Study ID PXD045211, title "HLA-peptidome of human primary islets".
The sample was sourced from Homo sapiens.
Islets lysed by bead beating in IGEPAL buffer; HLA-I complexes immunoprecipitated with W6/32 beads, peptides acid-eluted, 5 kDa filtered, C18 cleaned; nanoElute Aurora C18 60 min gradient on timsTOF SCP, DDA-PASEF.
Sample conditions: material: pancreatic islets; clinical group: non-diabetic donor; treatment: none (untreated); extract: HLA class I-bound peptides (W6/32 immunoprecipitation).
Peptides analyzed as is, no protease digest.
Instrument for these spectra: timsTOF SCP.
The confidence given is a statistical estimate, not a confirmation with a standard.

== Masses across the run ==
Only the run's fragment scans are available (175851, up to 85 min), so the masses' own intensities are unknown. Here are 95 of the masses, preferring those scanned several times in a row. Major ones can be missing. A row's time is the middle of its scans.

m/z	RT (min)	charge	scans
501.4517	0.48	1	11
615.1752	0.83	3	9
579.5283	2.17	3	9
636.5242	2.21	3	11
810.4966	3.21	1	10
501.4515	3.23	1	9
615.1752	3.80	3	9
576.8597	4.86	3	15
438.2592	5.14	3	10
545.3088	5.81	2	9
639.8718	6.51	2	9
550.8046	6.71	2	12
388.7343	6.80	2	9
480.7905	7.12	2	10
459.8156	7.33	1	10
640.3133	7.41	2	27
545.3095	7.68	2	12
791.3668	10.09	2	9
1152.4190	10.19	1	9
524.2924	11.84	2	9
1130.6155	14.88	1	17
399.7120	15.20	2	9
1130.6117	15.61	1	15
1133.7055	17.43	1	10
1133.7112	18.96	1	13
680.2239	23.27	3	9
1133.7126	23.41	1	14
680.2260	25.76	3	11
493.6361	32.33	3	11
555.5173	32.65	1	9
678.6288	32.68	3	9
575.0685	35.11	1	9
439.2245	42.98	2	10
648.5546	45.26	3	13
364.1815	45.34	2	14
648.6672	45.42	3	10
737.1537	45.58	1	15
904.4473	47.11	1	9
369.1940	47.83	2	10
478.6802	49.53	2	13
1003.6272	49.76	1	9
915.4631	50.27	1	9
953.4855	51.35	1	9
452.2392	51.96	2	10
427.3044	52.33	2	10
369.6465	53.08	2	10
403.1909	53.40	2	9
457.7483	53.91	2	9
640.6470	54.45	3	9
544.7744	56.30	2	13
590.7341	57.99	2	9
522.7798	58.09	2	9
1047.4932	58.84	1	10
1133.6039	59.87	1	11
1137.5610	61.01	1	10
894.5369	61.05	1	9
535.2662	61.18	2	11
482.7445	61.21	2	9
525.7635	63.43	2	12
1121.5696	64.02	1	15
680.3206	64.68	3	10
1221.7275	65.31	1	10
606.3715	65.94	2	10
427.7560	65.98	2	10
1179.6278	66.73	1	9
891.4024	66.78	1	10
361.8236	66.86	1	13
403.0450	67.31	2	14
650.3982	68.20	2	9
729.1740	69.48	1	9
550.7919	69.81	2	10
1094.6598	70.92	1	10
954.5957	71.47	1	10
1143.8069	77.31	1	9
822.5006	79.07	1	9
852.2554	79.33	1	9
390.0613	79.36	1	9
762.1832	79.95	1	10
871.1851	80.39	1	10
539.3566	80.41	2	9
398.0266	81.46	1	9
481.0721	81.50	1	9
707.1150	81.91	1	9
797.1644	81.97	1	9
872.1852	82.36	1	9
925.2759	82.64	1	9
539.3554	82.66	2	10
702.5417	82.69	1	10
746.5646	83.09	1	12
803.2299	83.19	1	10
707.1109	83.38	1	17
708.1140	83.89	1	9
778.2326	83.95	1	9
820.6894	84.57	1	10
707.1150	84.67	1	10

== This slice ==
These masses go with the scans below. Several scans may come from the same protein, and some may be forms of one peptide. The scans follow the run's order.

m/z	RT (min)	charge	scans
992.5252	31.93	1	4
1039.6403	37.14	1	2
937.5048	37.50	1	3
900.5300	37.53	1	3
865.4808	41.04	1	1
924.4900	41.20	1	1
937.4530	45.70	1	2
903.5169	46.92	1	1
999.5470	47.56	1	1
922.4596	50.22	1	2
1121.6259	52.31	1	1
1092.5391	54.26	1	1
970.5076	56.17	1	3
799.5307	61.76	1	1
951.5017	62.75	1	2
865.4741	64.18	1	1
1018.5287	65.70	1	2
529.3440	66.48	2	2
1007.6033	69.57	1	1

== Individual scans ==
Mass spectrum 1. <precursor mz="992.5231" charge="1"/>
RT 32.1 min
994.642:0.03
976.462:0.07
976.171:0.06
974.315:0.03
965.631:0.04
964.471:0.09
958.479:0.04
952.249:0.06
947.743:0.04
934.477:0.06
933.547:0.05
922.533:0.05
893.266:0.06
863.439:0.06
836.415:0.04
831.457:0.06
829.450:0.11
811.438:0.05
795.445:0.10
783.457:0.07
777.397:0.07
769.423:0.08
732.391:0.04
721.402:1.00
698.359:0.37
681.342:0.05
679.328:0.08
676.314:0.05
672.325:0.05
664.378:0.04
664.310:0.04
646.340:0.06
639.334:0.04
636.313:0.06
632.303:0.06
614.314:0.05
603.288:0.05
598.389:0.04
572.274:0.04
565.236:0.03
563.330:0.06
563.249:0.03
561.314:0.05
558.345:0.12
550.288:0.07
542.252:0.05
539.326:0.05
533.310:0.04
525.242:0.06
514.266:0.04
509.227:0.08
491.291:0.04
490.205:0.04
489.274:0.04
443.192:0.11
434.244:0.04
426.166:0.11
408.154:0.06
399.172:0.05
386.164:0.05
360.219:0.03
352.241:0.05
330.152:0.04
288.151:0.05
Labelled peaks: y6 (721.40), b7 (698.36), b5 (443.19), b5-NH3 (426.17), a8 (783.46), b6-NH3 (525.24), b6 (542.25), int. VDGN (386.16), b7-NH3 (681.34), b8 (811.44), y4-NH3 (533.31), y5 (664.38), a6 (514.27), y7 (836.42)
Assignment: GVDGNVRLY
Probability correct: 99%
From: WD repeat-containing protein 1 (WDR1, O75083)

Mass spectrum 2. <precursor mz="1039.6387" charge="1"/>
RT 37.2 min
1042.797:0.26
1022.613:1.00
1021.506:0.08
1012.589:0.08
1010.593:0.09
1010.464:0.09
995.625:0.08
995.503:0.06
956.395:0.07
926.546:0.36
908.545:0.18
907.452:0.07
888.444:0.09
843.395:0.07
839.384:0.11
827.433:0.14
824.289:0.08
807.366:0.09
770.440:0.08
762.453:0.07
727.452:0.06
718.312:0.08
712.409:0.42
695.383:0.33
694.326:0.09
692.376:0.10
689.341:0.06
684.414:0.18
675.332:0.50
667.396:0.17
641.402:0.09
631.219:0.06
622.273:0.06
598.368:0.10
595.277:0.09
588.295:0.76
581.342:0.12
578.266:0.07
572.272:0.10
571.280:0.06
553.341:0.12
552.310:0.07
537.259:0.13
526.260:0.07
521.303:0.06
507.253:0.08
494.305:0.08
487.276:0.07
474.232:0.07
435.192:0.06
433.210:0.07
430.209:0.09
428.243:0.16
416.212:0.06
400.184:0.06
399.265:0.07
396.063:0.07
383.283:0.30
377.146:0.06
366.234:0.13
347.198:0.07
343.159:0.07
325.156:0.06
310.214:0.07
Labelled peaks: precursor-NH3 (1022.61), b7 (712.41), y9 (926.55), y9-H2O (908.55), b6 (641.40), b4 (399.27), y3-H2O (310.21)
Assignment: LSVVLEALVP
Probability correct: 85%

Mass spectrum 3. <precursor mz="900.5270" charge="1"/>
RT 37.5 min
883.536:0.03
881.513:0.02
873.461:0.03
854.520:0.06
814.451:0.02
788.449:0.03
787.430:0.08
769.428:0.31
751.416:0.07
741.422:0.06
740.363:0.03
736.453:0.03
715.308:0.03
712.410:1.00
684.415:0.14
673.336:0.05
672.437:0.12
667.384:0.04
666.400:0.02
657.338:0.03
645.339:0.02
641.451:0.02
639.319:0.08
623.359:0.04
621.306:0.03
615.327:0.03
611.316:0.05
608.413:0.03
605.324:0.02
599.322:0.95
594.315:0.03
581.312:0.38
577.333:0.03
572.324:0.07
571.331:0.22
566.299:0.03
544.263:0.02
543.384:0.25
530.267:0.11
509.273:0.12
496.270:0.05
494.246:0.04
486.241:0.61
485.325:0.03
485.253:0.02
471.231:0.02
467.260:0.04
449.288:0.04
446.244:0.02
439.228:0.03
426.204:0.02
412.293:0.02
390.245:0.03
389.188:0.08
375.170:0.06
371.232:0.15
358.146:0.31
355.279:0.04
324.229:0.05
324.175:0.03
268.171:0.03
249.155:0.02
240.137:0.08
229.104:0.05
Labelled peaks: b6 (712.41), b5 (599.32), b4 (486.24), b5-H2O (581.31), b3 (358.15), b7 (769.43), y5 (543.38), a5 (571.33), int. EKL (371.23), a6 (684.42), y6 (672.44), int. MEK (389.19), b7-H2O (751.42), b2 (229.10), int. KLLG (412.29)
Assignment: PMEKLLGL
Probability correct: 99%
From: Small ribosomal subunit protein bS16m (MRPS16, Q9Y3D3)

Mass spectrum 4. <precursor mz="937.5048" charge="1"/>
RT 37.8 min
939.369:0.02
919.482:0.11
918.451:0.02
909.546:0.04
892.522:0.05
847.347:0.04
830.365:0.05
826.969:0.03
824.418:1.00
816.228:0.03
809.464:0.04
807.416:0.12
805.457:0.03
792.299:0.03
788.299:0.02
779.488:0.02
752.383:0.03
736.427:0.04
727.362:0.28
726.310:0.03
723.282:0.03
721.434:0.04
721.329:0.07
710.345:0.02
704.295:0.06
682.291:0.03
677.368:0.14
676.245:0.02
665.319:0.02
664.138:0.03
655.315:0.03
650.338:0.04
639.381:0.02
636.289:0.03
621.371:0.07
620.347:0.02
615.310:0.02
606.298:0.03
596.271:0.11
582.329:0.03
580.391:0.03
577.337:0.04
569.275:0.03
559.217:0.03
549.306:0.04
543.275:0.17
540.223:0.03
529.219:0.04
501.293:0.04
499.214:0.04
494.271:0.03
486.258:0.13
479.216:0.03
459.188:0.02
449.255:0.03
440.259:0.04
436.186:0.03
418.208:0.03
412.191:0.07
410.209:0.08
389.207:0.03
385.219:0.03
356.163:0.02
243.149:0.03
Labelled peaks: y9 (824.42), y8 (727.36), y6 (543.28), b8 (677.37), y5 (486.26), precursor-H2O (919.48), int. PSGPA (410.21), b6 (549.31), y4 (389.21), b7 (620.35)
Assignment: IPPSGPAGEL
Probability correct: 99%
From: Nucleobindin-2 (NUCB2, P80303)

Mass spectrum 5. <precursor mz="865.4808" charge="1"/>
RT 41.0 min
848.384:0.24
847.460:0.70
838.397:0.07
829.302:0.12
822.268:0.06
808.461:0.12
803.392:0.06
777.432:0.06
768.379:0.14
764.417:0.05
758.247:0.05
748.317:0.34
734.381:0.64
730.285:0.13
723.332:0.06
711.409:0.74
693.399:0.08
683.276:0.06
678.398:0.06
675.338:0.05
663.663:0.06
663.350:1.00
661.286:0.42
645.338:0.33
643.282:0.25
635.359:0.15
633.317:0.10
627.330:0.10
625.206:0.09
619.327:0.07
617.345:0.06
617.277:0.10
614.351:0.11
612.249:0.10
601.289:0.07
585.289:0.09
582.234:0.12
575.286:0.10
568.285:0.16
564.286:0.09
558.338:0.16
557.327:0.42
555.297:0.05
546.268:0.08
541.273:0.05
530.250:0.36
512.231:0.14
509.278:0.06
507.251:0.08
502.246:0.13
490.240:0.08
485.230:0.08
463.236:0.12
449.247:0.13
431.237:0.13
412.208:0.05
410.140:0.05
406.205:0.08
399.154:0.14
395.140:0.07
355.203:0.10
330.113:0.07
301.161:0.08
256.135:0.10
Labelled peaks: b8 (663.35), y8 (711.41), precursor-H2O (847.46), b9 (734.38), y6 (557.33), b8-H2O (645.34), y6 iso1 (558.34), a8 (635.36), y9 (808.46), b6 (463.24), y7 (614.35), int. PGTV (355.20), int. PGT (256.14), b7 (564.29), b7-H2O (546.27), b5 (406.21), y8-H2O (693.40), int. PGPGTV (509.28)
Assignment: GPPGPGTVAL
Probability correct: 99%
From: Zinc finger and BTB domain-containing protein 47 (ZBTB47, Q9UFB7)

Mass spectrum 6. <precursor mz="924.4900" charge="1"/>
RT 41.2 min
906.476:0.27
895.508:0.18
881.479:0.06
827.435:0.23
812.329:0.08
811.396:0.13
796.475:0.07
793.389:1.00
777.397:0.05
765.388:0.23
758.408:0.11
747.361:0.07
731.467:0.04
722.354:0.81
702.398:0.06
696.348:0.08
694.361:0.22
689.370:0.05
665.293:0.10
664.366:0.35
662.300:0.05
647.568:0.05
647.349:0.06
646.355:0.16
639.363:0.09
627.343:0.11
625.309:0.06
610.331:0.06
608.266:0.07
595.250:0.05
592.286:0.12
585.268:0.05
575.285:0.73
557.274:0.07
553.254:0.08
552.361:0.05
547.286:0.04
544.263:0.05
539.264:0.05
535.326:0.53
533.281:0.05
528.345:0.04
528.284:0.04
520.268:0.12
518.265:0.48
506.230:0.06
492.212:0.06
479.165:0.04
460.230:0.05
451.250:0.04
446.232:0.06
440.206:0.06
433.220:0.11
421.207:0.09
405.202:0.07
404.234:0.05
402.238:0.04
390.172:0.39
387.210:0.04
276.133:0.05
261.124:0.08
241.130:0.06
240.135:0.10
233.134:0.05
Labelled peaks: b7 (793.39), b6 (722.35), b5 (575.29), y5 (535.33), b4 (518.27), b3 (390.17), y6 (664.37), precursor-H2O (906.48), y7 (827.44), a7 (765.39), a6 (694.36), y6-H2O (646.36), int. YEK (421.21), b2 (261.12), b5-H2O (557.27), y6-NH3 (647.35), int. GFA (276.13), int. KGFA (404.23), a5 (547.29)
Assignment: PYEKGFAL
Probability correct: 99%
From: Leukotriene A-4 hydrolase (LTA4H, P09960)

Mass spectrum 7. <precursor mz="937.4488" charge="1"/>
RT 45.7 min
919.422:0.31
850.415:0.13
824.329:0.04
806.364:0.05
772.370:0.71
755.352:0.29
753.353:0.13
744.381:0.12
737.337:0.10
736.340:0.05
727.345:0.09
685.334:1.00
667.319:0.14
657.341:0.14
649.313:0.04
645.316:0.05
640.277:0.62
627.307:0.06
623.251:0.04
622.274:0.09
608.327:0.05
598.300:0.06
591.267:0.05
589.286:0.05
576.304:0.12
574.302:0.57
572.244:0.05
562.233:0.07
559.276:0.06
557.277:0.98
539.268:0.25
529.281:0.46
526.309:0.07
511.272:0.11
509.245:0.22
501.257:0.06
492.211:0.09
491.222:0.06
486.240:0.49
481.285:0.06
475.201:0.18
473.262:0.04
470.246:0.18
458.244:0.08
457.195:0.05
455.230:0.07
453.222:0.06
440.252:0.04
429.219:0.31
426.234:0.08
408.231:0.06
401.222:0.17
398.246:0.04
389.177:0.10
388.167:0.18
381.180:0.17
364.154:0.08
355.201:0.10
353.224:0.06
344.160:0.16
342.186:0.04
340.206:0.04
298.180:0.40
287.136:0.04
Labelled peaks: b7 (685.33), b6 (557.28), b8 (772.37), y6 (640.28), b5 (486.24), a6 (529.28), b3 (298.18), b4 (429.22), b8-NH3 (755.35), b6-H2O (539.27), y5 (509.25), int. MGAQ (388.17), int. PLMGA (470.25), y3 (381.18), a4 (401.22), int. GAQS (344.16), a7 (657.34), b7-H2O (667.32), y8 (850.42), y7 (753.35), a8 (744.38), int. MGAQ iso1 (389.18), y6-H2O (622.27), y5-NH3 (492.21), a5 (458.24), int. PLMGAQ (598.30), y5-H2O (491.22), y7-NH3 (736.34), y6-NH3 (623.25), int. PLM (342.19), int. AQS (287.14)
Assignment: SPLMGAQSF
Probability correct: 99%
From: E3 ubiquitin-protein ligase HECTD1 (HECTD1, Q9ULT8)

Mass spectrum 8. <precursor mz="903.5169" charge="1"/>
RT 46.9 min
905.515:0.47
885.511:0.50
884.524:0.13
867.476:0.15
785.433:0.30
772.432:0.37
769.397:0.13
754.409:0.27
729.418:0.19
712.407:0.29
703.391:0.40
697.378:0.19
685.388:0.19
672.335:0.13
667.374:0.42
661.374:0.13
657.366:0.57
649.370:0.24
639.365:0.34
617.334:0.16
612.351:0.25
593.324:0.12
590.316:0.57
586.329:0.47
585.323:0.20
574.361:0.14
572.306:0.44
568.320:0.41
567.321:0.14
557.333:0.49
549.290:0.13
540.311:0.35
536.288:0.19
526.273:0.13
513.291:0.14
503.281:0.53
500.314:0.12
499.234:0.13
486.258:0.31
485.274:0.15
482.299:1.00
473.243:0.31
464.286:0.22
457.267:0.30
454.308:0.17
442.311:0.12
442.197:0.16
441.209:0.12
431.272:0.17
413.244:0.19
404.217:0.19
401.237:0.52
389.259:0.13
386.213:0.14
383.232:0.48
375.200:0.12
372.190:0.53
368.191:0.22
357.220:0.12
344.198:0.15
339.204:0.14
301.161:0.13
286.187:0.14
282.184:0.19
Labelled peaks: b5-H2O (482.30), y6 (590.32), int. SVGQ (372.19), y5 (503.28), b4 (401.24), precursor-H2O (885.51), b6 (557.33), b4-H2O (383.23), y6-H2O (572.31), b7-H2O (667.37), y7 (703.39), b8 (772.43), y5-NH3 (486.26), y8-NH3 (785.43), b8-H2O (754.41), b7 (685.39), y4 (404.22), y5-H2O (485.27), y4-H2O (386.21), b5 (500.31), int. LSVG (357.22)
Assignment: TVLSVGQSL
Probability correct: 99%
From: E3 ubiquitin-protein ligase HECTD1 (HECTD1, Q9ULT8)

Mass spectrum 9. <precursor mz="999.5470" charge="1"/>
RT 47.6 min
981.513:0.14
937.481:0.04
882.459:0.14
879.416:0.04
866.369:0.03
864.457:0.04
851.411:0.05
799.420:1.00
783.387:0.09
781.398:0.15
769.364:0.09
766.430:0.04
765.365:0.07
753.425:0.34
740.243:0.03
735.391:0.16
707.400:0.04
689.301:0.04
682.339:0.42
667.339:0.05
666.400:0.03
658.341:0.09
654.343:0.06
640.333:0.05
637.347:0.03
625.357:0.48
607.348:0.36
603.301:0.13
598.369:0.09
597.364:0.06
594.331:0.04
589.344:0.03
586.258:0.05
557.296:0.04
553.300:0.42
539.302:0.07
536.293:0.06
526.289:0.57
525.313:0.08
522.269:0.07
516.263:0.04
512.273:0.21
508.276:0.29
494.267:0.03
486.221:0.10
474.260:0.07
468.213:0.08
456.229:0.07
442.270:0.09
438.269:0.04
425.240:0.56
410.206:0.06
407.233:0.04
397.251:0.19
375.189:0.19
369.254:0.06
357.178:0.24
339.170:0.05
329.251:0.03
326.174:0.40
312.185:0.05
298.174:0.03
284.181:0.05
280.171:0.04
Labelled peaks: y7 (799.42), b5 (526.29), int. PVEV (425.24), b6 (625.36), int. PVEVQE (682.34), int. PVEVQ (553.30), int. PVE (326.17), b6-H2O (607.35), b7 (753.43), b5-H2O (508.28), y3-H2O (357.18), b4 (397.25), y3 (375.19), b8 (882.46), precursor-H2O (981.51), y5 (603.30), int. EVQE (486.22), y4 (474.26), a6 (597.36), a4 (369.25), b8-H2O (864.46), b3 (298.17)
Assignment: SLPVEVQEV
Probability correct: 99%
From: Regulation of nuclear pre-mRNA domain-containing protein 1A (RPRD1A, Q96P16)

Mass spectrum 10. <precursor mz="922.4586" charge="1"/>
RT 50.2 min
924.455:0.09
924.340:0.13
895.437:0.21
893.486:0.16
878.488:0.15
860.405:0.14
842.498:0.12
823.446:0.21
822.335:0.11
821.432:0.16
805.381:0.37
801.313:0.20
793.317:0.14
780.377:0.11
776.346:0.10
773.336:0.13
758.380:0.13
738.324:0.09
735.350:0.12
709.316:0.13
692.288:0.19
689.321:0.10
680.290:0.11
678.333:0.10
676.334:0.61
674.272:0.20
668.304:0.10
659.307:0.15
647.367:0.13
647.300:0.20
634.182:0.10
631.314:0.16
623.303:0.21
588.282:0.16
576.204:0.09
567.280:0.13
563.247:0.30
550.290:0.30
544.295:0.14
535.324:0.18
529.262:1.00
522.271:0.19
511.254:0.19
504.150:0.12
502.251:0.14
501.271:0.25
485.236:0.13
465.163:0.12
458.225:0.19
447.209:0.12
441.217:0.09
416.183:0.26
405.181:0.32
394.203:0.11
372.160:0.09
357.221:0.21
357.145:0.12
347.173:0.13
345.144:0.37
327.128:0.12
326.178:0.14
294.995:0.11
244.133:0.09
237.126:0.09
Labelled peaks: b6 (529.26), b7 (676.33), int. DTGA (345.14), b8 (805.38), int. GAFE (405.18), a6 (501.27), y6 (623.30), b5 (458.23), b6-H2O (511.25), y5 (522.27), y4-H2O (447.21), y3 (394.20), y7 (738.32)
Assignment: AIDTGAFEV
Probability correct: 99%
From: E3 ubiquitin-protein ligase HECTD1 (HECTD1, Q9ULT8)

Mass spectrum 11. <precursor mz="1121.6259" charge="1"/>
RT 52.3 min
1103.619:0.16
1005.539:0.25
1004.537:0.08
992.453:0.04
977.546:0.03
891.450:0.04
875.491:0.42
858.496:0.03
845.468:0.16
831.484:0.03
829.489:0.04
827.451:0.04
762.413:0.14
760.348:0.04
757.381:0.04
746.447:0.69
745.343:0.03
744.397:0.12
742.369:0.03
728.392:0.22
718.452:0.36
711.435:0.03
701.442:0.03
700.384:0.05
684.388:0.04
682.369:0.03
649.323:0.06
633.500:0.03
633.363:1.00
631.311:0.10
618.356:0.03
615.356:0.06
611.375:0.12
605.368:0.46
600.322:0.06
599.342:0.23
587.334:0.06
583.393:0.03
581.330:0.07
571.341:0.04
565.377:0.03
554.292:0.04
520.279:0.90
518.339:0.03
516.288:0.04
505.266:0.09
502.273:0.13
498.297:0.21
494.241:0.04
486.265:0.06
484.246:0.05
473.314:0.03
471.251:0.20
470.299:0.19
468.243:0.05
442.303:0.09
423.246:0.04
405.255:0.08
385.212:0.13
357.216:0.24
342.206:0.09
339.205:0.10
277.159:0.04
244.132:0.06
Labelled peaks: b5 (633.36), b4 (520.28), b6 (746.45), a5 (605.37), b7 (875.49), a6 (718.45), int. LKD (357.22), y4-H2O (471.25), int. LKDL (470.30), precursor-H2O (1103.62), y7 (845.47), b4-H2O (502.27), int. DLI (342.21), b8 (1004.54), b3 (405.26), int. KD (244.13), b5-H2O (615.36), y7-H2O (827.45), b2 (277.16)
Assignment: YLKDLIEEV
Probability correct: 99%
From: Cyclic AMP-dependent transcription factor ATF-4 (ATF4, P18848)

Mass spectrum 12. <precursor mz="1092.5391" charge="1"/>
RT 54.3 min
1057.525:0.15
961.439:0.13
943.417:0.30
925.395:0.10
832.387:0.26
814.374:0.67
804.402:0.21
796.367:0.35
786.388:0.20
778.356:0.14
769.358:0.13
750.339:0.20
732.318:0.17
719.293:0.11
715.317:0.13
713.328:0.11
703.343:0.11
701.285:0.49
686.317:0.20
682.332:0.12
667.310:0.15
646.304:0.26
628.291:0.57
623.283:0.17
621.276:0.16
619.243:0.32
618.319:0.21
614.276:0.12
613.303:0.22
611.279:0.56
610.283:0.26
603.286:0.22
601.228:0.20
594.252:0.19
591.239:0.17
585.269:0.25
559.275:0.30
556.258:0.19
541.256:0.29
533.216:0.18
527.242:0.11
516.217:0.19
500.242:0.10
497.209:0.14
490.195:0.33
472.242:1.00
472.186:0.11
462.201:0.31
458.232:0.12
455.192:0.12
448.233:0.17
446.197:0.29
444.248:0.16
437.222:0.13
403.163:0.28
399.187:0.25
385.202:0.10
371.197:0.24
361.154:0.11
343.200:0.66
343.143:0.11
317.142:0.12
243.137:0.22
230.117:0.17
Labelled peaks: b4 (472.24), b7-H2O (814.37), b3 (343.20), b6-H2O (628.29), int. ESSW (490.20), b5 (559.28), b8-H2O (943.42), b5-H2O (541.26), int. SWE (403.16), b7 (832.39), b6 (646.30), int. QLE (371.20), y5-H2O (603.29), y2-H2O (243.14), a7 (804.40), a6 (618.32), y6 (750.34), y6-H2O (732.32), b2 (230.12), y5 (621.28), a4 (444.25), b8 (961.44), int. QLES (458.23), int. SSW-H2O (343.14), int. SSW (361.15)
Assignment: TQLESSWEL
Probability correct: 99%
From: E3 ubiquitin-protein ligase HECTD1 (HECTD1, Q9ULT8)

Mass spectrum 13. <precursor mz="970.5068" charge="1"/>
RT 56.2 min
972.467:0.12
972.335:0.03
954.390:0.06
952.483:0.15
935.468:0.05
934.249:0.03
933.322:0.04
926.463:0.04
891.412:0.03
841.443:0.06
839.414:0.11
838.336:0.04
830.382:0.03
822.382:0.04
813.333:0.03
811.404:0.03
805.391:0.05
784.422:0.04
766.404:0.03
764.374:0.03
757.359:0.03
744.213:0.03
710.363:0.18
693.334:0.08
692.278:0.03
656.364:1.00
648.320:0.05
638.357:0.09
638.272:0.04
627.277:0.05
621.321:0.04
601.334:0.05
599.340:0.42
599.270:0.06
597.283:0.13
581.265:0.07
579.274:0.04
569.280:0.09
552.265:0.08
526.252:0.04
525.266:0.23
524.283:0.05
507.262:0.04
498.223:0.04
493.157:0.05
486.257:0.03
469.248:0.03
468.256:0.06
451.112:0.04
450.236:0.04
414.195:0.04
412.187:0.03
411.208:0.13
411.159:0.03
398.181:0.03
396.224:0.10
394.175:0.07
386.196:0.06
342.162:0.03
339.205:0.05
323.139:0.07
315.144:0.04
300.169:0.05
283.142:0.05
Labelled peaks: y7 (656.36), y6 (599.34), b7 (710.36), precursor-H2O (952.48), b6 (597.28), b8 (839.41), a6 (569.28), y7-H2O (638.36), b7-NH3 (693.33), int. QGP (283.14), int. PGAL (339.21), b5 (526.25), b2 (315.14), b6-H2O (579.27), y8 (784.42), b8-NH3 (822.38), y8-H2O (766.40), a8 (811.40)
Assignment: WQGPGALEI
Probability correct: 99%
From: Lysophosphatidylcholine acyltransferase 1 (LPCAT1, Q8NF37)

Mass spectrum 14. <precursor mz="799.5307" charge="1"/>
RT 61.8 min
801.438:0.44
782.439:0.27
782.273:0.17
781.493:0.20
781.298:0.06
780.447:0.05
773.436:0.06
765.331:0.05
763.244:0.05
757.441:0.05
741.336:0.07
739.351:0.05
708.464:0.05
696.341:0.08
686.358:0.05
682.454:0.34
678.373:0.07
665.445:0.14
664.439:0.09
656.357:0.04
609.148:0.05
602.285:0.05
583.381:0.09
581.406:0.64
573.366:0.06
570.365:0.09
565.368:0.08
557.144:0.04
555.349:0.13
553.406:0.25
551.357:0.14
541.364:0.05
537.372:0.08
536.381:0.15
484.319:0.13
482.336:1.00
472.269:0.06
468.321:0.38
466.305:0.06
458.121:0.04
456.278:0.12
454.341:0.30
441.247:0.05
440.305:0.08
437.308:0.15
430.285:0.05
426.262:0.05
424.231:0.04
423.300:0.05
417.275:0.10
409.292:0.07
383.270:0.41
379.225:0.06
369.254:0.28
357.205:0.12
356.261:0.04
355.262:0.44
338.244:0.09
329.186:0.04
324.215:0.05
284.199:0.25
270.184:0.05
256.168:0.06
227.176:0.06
Labelled peaks: b5 (482.34), b6 (581.41), b4 (383.27), b7 (682.45), a5 (454.34), int. LGVV (369.25), a6 (553.41), b3 (284.20), y6-H2O (555.35), y4 (417.28), b7-H2O (664.44), y6 (573.37), int. GVV (256.17), b2 (227.18), int. LGV (270.18)
Assignment: LLGVVVTV
Probability correct: 85%
Lower-ranked matches: AVLVVVTV (10%)
From: Potassium channel subfamily K member 6 (KCNK6, Q9Y257)

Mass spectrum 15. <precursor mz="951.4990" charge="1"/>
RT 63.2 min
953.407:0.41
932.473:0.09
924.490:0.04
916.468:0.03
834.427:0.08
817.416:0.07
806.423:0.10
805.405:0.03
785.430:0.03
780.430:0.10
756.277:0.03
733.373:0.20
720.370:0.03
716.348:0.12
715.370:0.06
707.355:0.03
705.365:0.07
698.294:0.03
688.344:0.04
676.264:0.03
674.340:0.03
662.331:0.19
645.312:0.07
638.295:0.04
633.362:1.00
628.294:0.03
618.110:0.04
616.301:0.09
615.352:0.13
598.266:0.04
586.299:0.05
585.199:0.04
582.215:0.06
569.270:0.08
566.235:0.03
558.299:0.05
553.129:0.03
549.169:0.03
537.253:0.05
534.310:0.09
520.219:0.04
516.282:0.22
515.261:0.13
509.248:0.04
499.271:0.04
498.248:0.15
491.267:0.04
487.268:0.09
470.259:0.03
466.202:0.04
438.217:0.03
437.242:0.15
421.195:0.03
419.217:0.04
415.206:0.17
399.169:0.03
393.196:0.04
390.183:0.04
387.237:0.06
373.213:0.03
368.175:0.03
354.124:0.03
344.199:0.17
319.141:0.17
Labelled peaks: y6 (633.36), int. PVFAT (516.28), b7 (733.37), b6 (662.33), b3 (319.14), int. FPV (344.20), y4 (437.24), y6-H2O (615.35), b5 (515.26), b7-NH3 (716.35), y7 (780.43), a8 (806.42), a5 (487.27), b8 (834.43), a7 (705.37), b6-NH3 (645.31), int. FPVF (491.27), b4-NH3 (399.17)
Assignment: NGFPVFATV
Probability correct: 99%
From: DNA replication licensing factor MCM2 (MCM2, P49736)

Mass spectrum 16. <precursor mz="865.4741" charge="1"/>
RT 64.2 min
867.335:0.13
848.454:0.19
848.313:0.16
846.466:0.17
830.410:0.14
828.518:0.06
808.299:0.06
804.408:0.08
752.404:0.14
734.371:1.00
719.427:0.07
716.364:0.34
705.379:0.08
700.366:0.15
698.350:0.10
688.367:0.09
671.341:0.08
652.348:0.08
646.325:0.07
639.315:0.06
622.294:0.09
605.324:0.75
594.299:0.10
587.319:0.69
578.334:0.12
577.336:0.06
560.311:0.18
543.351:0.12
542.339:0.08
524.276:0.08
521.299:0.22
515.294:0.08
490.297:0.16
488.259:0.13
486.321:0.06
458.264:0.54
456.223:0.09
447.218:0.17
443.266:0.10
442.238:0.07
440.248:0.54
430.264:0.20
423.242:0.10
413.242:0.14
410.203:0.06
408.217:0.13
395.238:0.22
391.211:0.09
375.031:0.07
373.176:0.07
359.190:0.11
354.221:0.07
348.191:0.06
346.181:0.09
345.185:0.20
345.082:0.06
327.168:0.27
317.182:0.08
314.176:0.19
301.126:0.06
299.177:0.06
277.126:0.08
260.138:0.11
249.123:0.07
Labelled peaks: b6 (734.37), b5 (587.32), b4 (458.26), b4-H2O (440.25), b6-H2O (716.36), y4 (521.30), b3 (345.19), a4 (430.26), precursor-NH3 (848.45), y3 (408.22), a3 (317.18)
Assignment: SEKLEFL
Probability correct: 75%
Lower-ranked matches: SGTVLFEI (10%)

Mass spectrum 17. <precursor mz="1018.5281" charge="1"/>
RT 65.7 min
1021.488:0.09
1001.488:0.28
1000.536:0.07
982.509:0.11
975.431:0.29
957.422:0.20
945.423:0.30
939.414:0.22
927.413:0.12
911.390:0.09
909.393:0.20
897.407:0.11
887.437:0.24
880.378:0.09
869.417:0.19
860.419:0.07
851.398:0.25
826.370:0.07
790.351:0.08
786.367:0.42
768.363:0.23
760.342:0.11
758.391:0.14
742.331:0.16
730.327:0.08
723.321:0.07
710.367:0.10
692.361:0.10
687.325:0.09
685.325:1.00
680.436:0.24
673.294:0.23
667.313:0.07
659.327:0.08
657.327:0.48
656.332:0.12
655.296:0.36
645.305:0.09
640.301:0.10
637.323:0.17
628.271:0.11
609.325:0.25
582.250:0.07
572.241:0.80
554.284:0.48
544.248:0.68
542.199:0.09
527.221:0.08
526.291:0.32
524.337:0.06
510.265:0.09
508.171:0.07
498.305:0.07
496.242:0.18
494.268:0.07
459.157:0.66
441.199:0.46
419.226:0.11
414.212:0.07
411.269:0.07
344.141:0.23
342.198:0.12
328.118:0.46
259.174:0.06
Labelled peaks: b6 (685.33), b5 (572.24), a5 (544.25), b4 (459.16), int. PDDLL (554.28), a6 (657.33), int. PDDL (441.20), int. PDD (328.12), b7 (786.37), precursor-NH3 (1001.49), b8 (887.44), b3 (344.14), b7-H2O (768.36), b8-H2O (869.42), int. DLL (342.20), precursor-H2O (1000.54), b6-H2O (667.31)
Assignment: MPDDLLTTL
Probability correct: 99%
From: Cyclic AMP-dependent transcription factor ATF-4 (ATF4, P18848)

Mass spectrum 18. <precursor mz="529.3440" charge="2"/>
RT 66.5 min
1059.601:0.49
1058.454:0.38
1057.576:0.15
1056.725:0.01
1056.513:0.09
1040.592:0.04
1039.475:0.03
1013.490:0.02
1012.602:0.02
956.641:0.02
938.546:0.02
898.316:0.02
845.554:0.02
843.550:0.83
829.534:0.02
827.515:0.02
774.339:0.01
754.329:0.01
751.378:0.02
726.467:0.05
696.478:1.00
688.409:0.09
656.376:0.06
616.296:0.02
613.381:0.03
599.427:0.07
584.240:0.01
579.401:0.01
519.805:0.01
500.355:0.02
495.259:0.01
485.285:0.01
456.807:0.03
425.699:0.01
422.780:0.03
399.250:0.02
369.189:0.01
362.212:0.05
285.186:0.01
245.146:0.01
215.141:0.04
Labelled peaks: y6 (696.48), y7 (843.55), y5 (599.43), b3 (362.21), b2 (215.14), b7 (827.52), y4 (500.36), y8 (956.64), int. PVRLL (579.40)
Assignment: TLFPVRLLV
Probability correct: 99%
From: Lysophosphatidylcholine acyltransferase 1 (LPCAT1, Q8NF37)

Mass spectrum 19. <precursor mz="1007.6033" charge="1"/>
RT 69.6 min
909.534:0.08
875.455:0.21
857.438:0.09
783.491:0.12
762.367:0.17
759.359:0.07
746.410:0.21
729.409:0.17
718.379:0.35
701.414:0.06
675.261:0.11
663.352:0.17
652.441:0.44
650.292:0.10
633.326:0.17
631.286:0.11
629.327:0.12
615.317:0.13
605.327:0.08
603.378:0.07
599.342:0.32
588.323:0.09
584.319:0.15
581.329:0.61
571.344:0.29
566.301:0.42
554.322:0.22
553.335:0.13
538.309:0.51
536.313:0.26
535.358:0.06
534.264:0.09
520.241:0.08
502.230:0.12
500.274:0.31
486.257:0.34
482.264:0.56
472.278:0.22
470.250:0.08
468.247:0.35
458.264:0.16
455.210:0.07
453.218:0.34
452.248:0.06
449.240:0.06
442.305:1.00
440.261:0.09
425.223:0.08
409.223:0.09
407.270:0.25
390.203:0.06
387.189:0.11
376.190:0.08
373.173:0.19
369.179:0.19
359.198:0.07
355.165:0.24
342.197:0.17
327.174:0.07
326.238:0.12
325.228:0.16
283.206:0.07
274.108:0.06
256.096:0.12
Labelled peaks: y4 (442.31), a5 (538.31), y6 (652.44), b5 (566.30), b4 (453.22), int. PLPV (407.27), b6 (663.35), int. PVK (325.23), y7 (783.49), a4 (425.22), int. PLPVK (535.36)
Assignment: [Gln->pyro-Glu]-QLMPLPVKV
Probability correct: 99%
From: E3 ISG15--protein ligase HERC5 (HERC5, Q9UII4)

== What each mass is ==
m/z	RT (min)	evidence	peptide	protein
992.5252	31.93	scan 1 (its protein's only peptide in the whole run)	GVDGNVRLY	WDR1 (rests on one peptide)
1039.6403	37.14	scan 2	LSVVLEALVP	-
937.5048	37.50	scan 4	IPPSGPAGEL	NUCB2
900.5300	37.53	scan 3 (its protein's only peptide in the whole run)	PMEKLLGL	MRPS16 (rests on one peptide)
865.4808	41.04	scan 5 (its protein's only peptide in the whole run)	GPPGPGTVAL	ZBTB47 (rests on one peptide)
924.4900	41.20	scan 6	PYEKGFAL	LTA4H
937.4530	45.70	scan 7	SPLMGAQSF	HECTD1
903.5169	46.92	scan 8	TVLSVGQSL	HECTD1
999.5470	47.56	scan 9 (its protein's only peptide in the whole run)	SLPVEVQEV	RPRD1A (rests on one peptide)
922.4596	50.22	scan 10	AIDTGAFEV	HECTD1
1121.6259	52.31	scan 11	YLKDLIEEV	ATF4
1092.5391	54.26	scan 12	TQLESSWEL	HECTD1
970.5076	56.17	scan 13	WQGPGALEI	LPCAT1
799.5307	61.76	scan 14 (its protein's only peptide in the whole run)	LLGVVVTV	KCNK6 (rests on one peptide)
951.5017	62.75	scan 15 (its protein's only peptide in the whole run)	NGFPVFATV	MCM2 (rests on one peptide)
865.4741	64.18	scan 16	SEKLEFL (uncertain)	-
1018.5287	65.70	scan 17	MPDDLLTTL	ATF4
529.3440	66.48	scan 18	TLFPVRLLV	LPCAT1
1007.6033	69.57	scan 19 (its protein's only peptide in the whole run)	[Gln->pyro-Glu]-QLMPLPVKV	HERC5 (rests on one peptide)

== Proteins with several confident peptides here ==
- Scans 7, 8, 10 and 12: 4 peptides of E3 ubiquitin-protein ligase HECTD1 (HECTD1, Q9ULT8). These scans cover residues 381-389, 864-872, 1588-1596 and 1626-1634 of its 2610 residues.
- Scans 11 and 17: 2 peptides of Cyclic AMP-dependent transcription factor ATF-4 (ATF4, P18848). These scans cover residues 108-116 and 333-341 of its 351 residues.
- Scans 13 and 18: 2 peptides of Lysophosphatidylcholine acyltransferase 1 (LPCAT1, Q8NF37). These scans cover residues 52-60 and 249-257 of its 534 residues.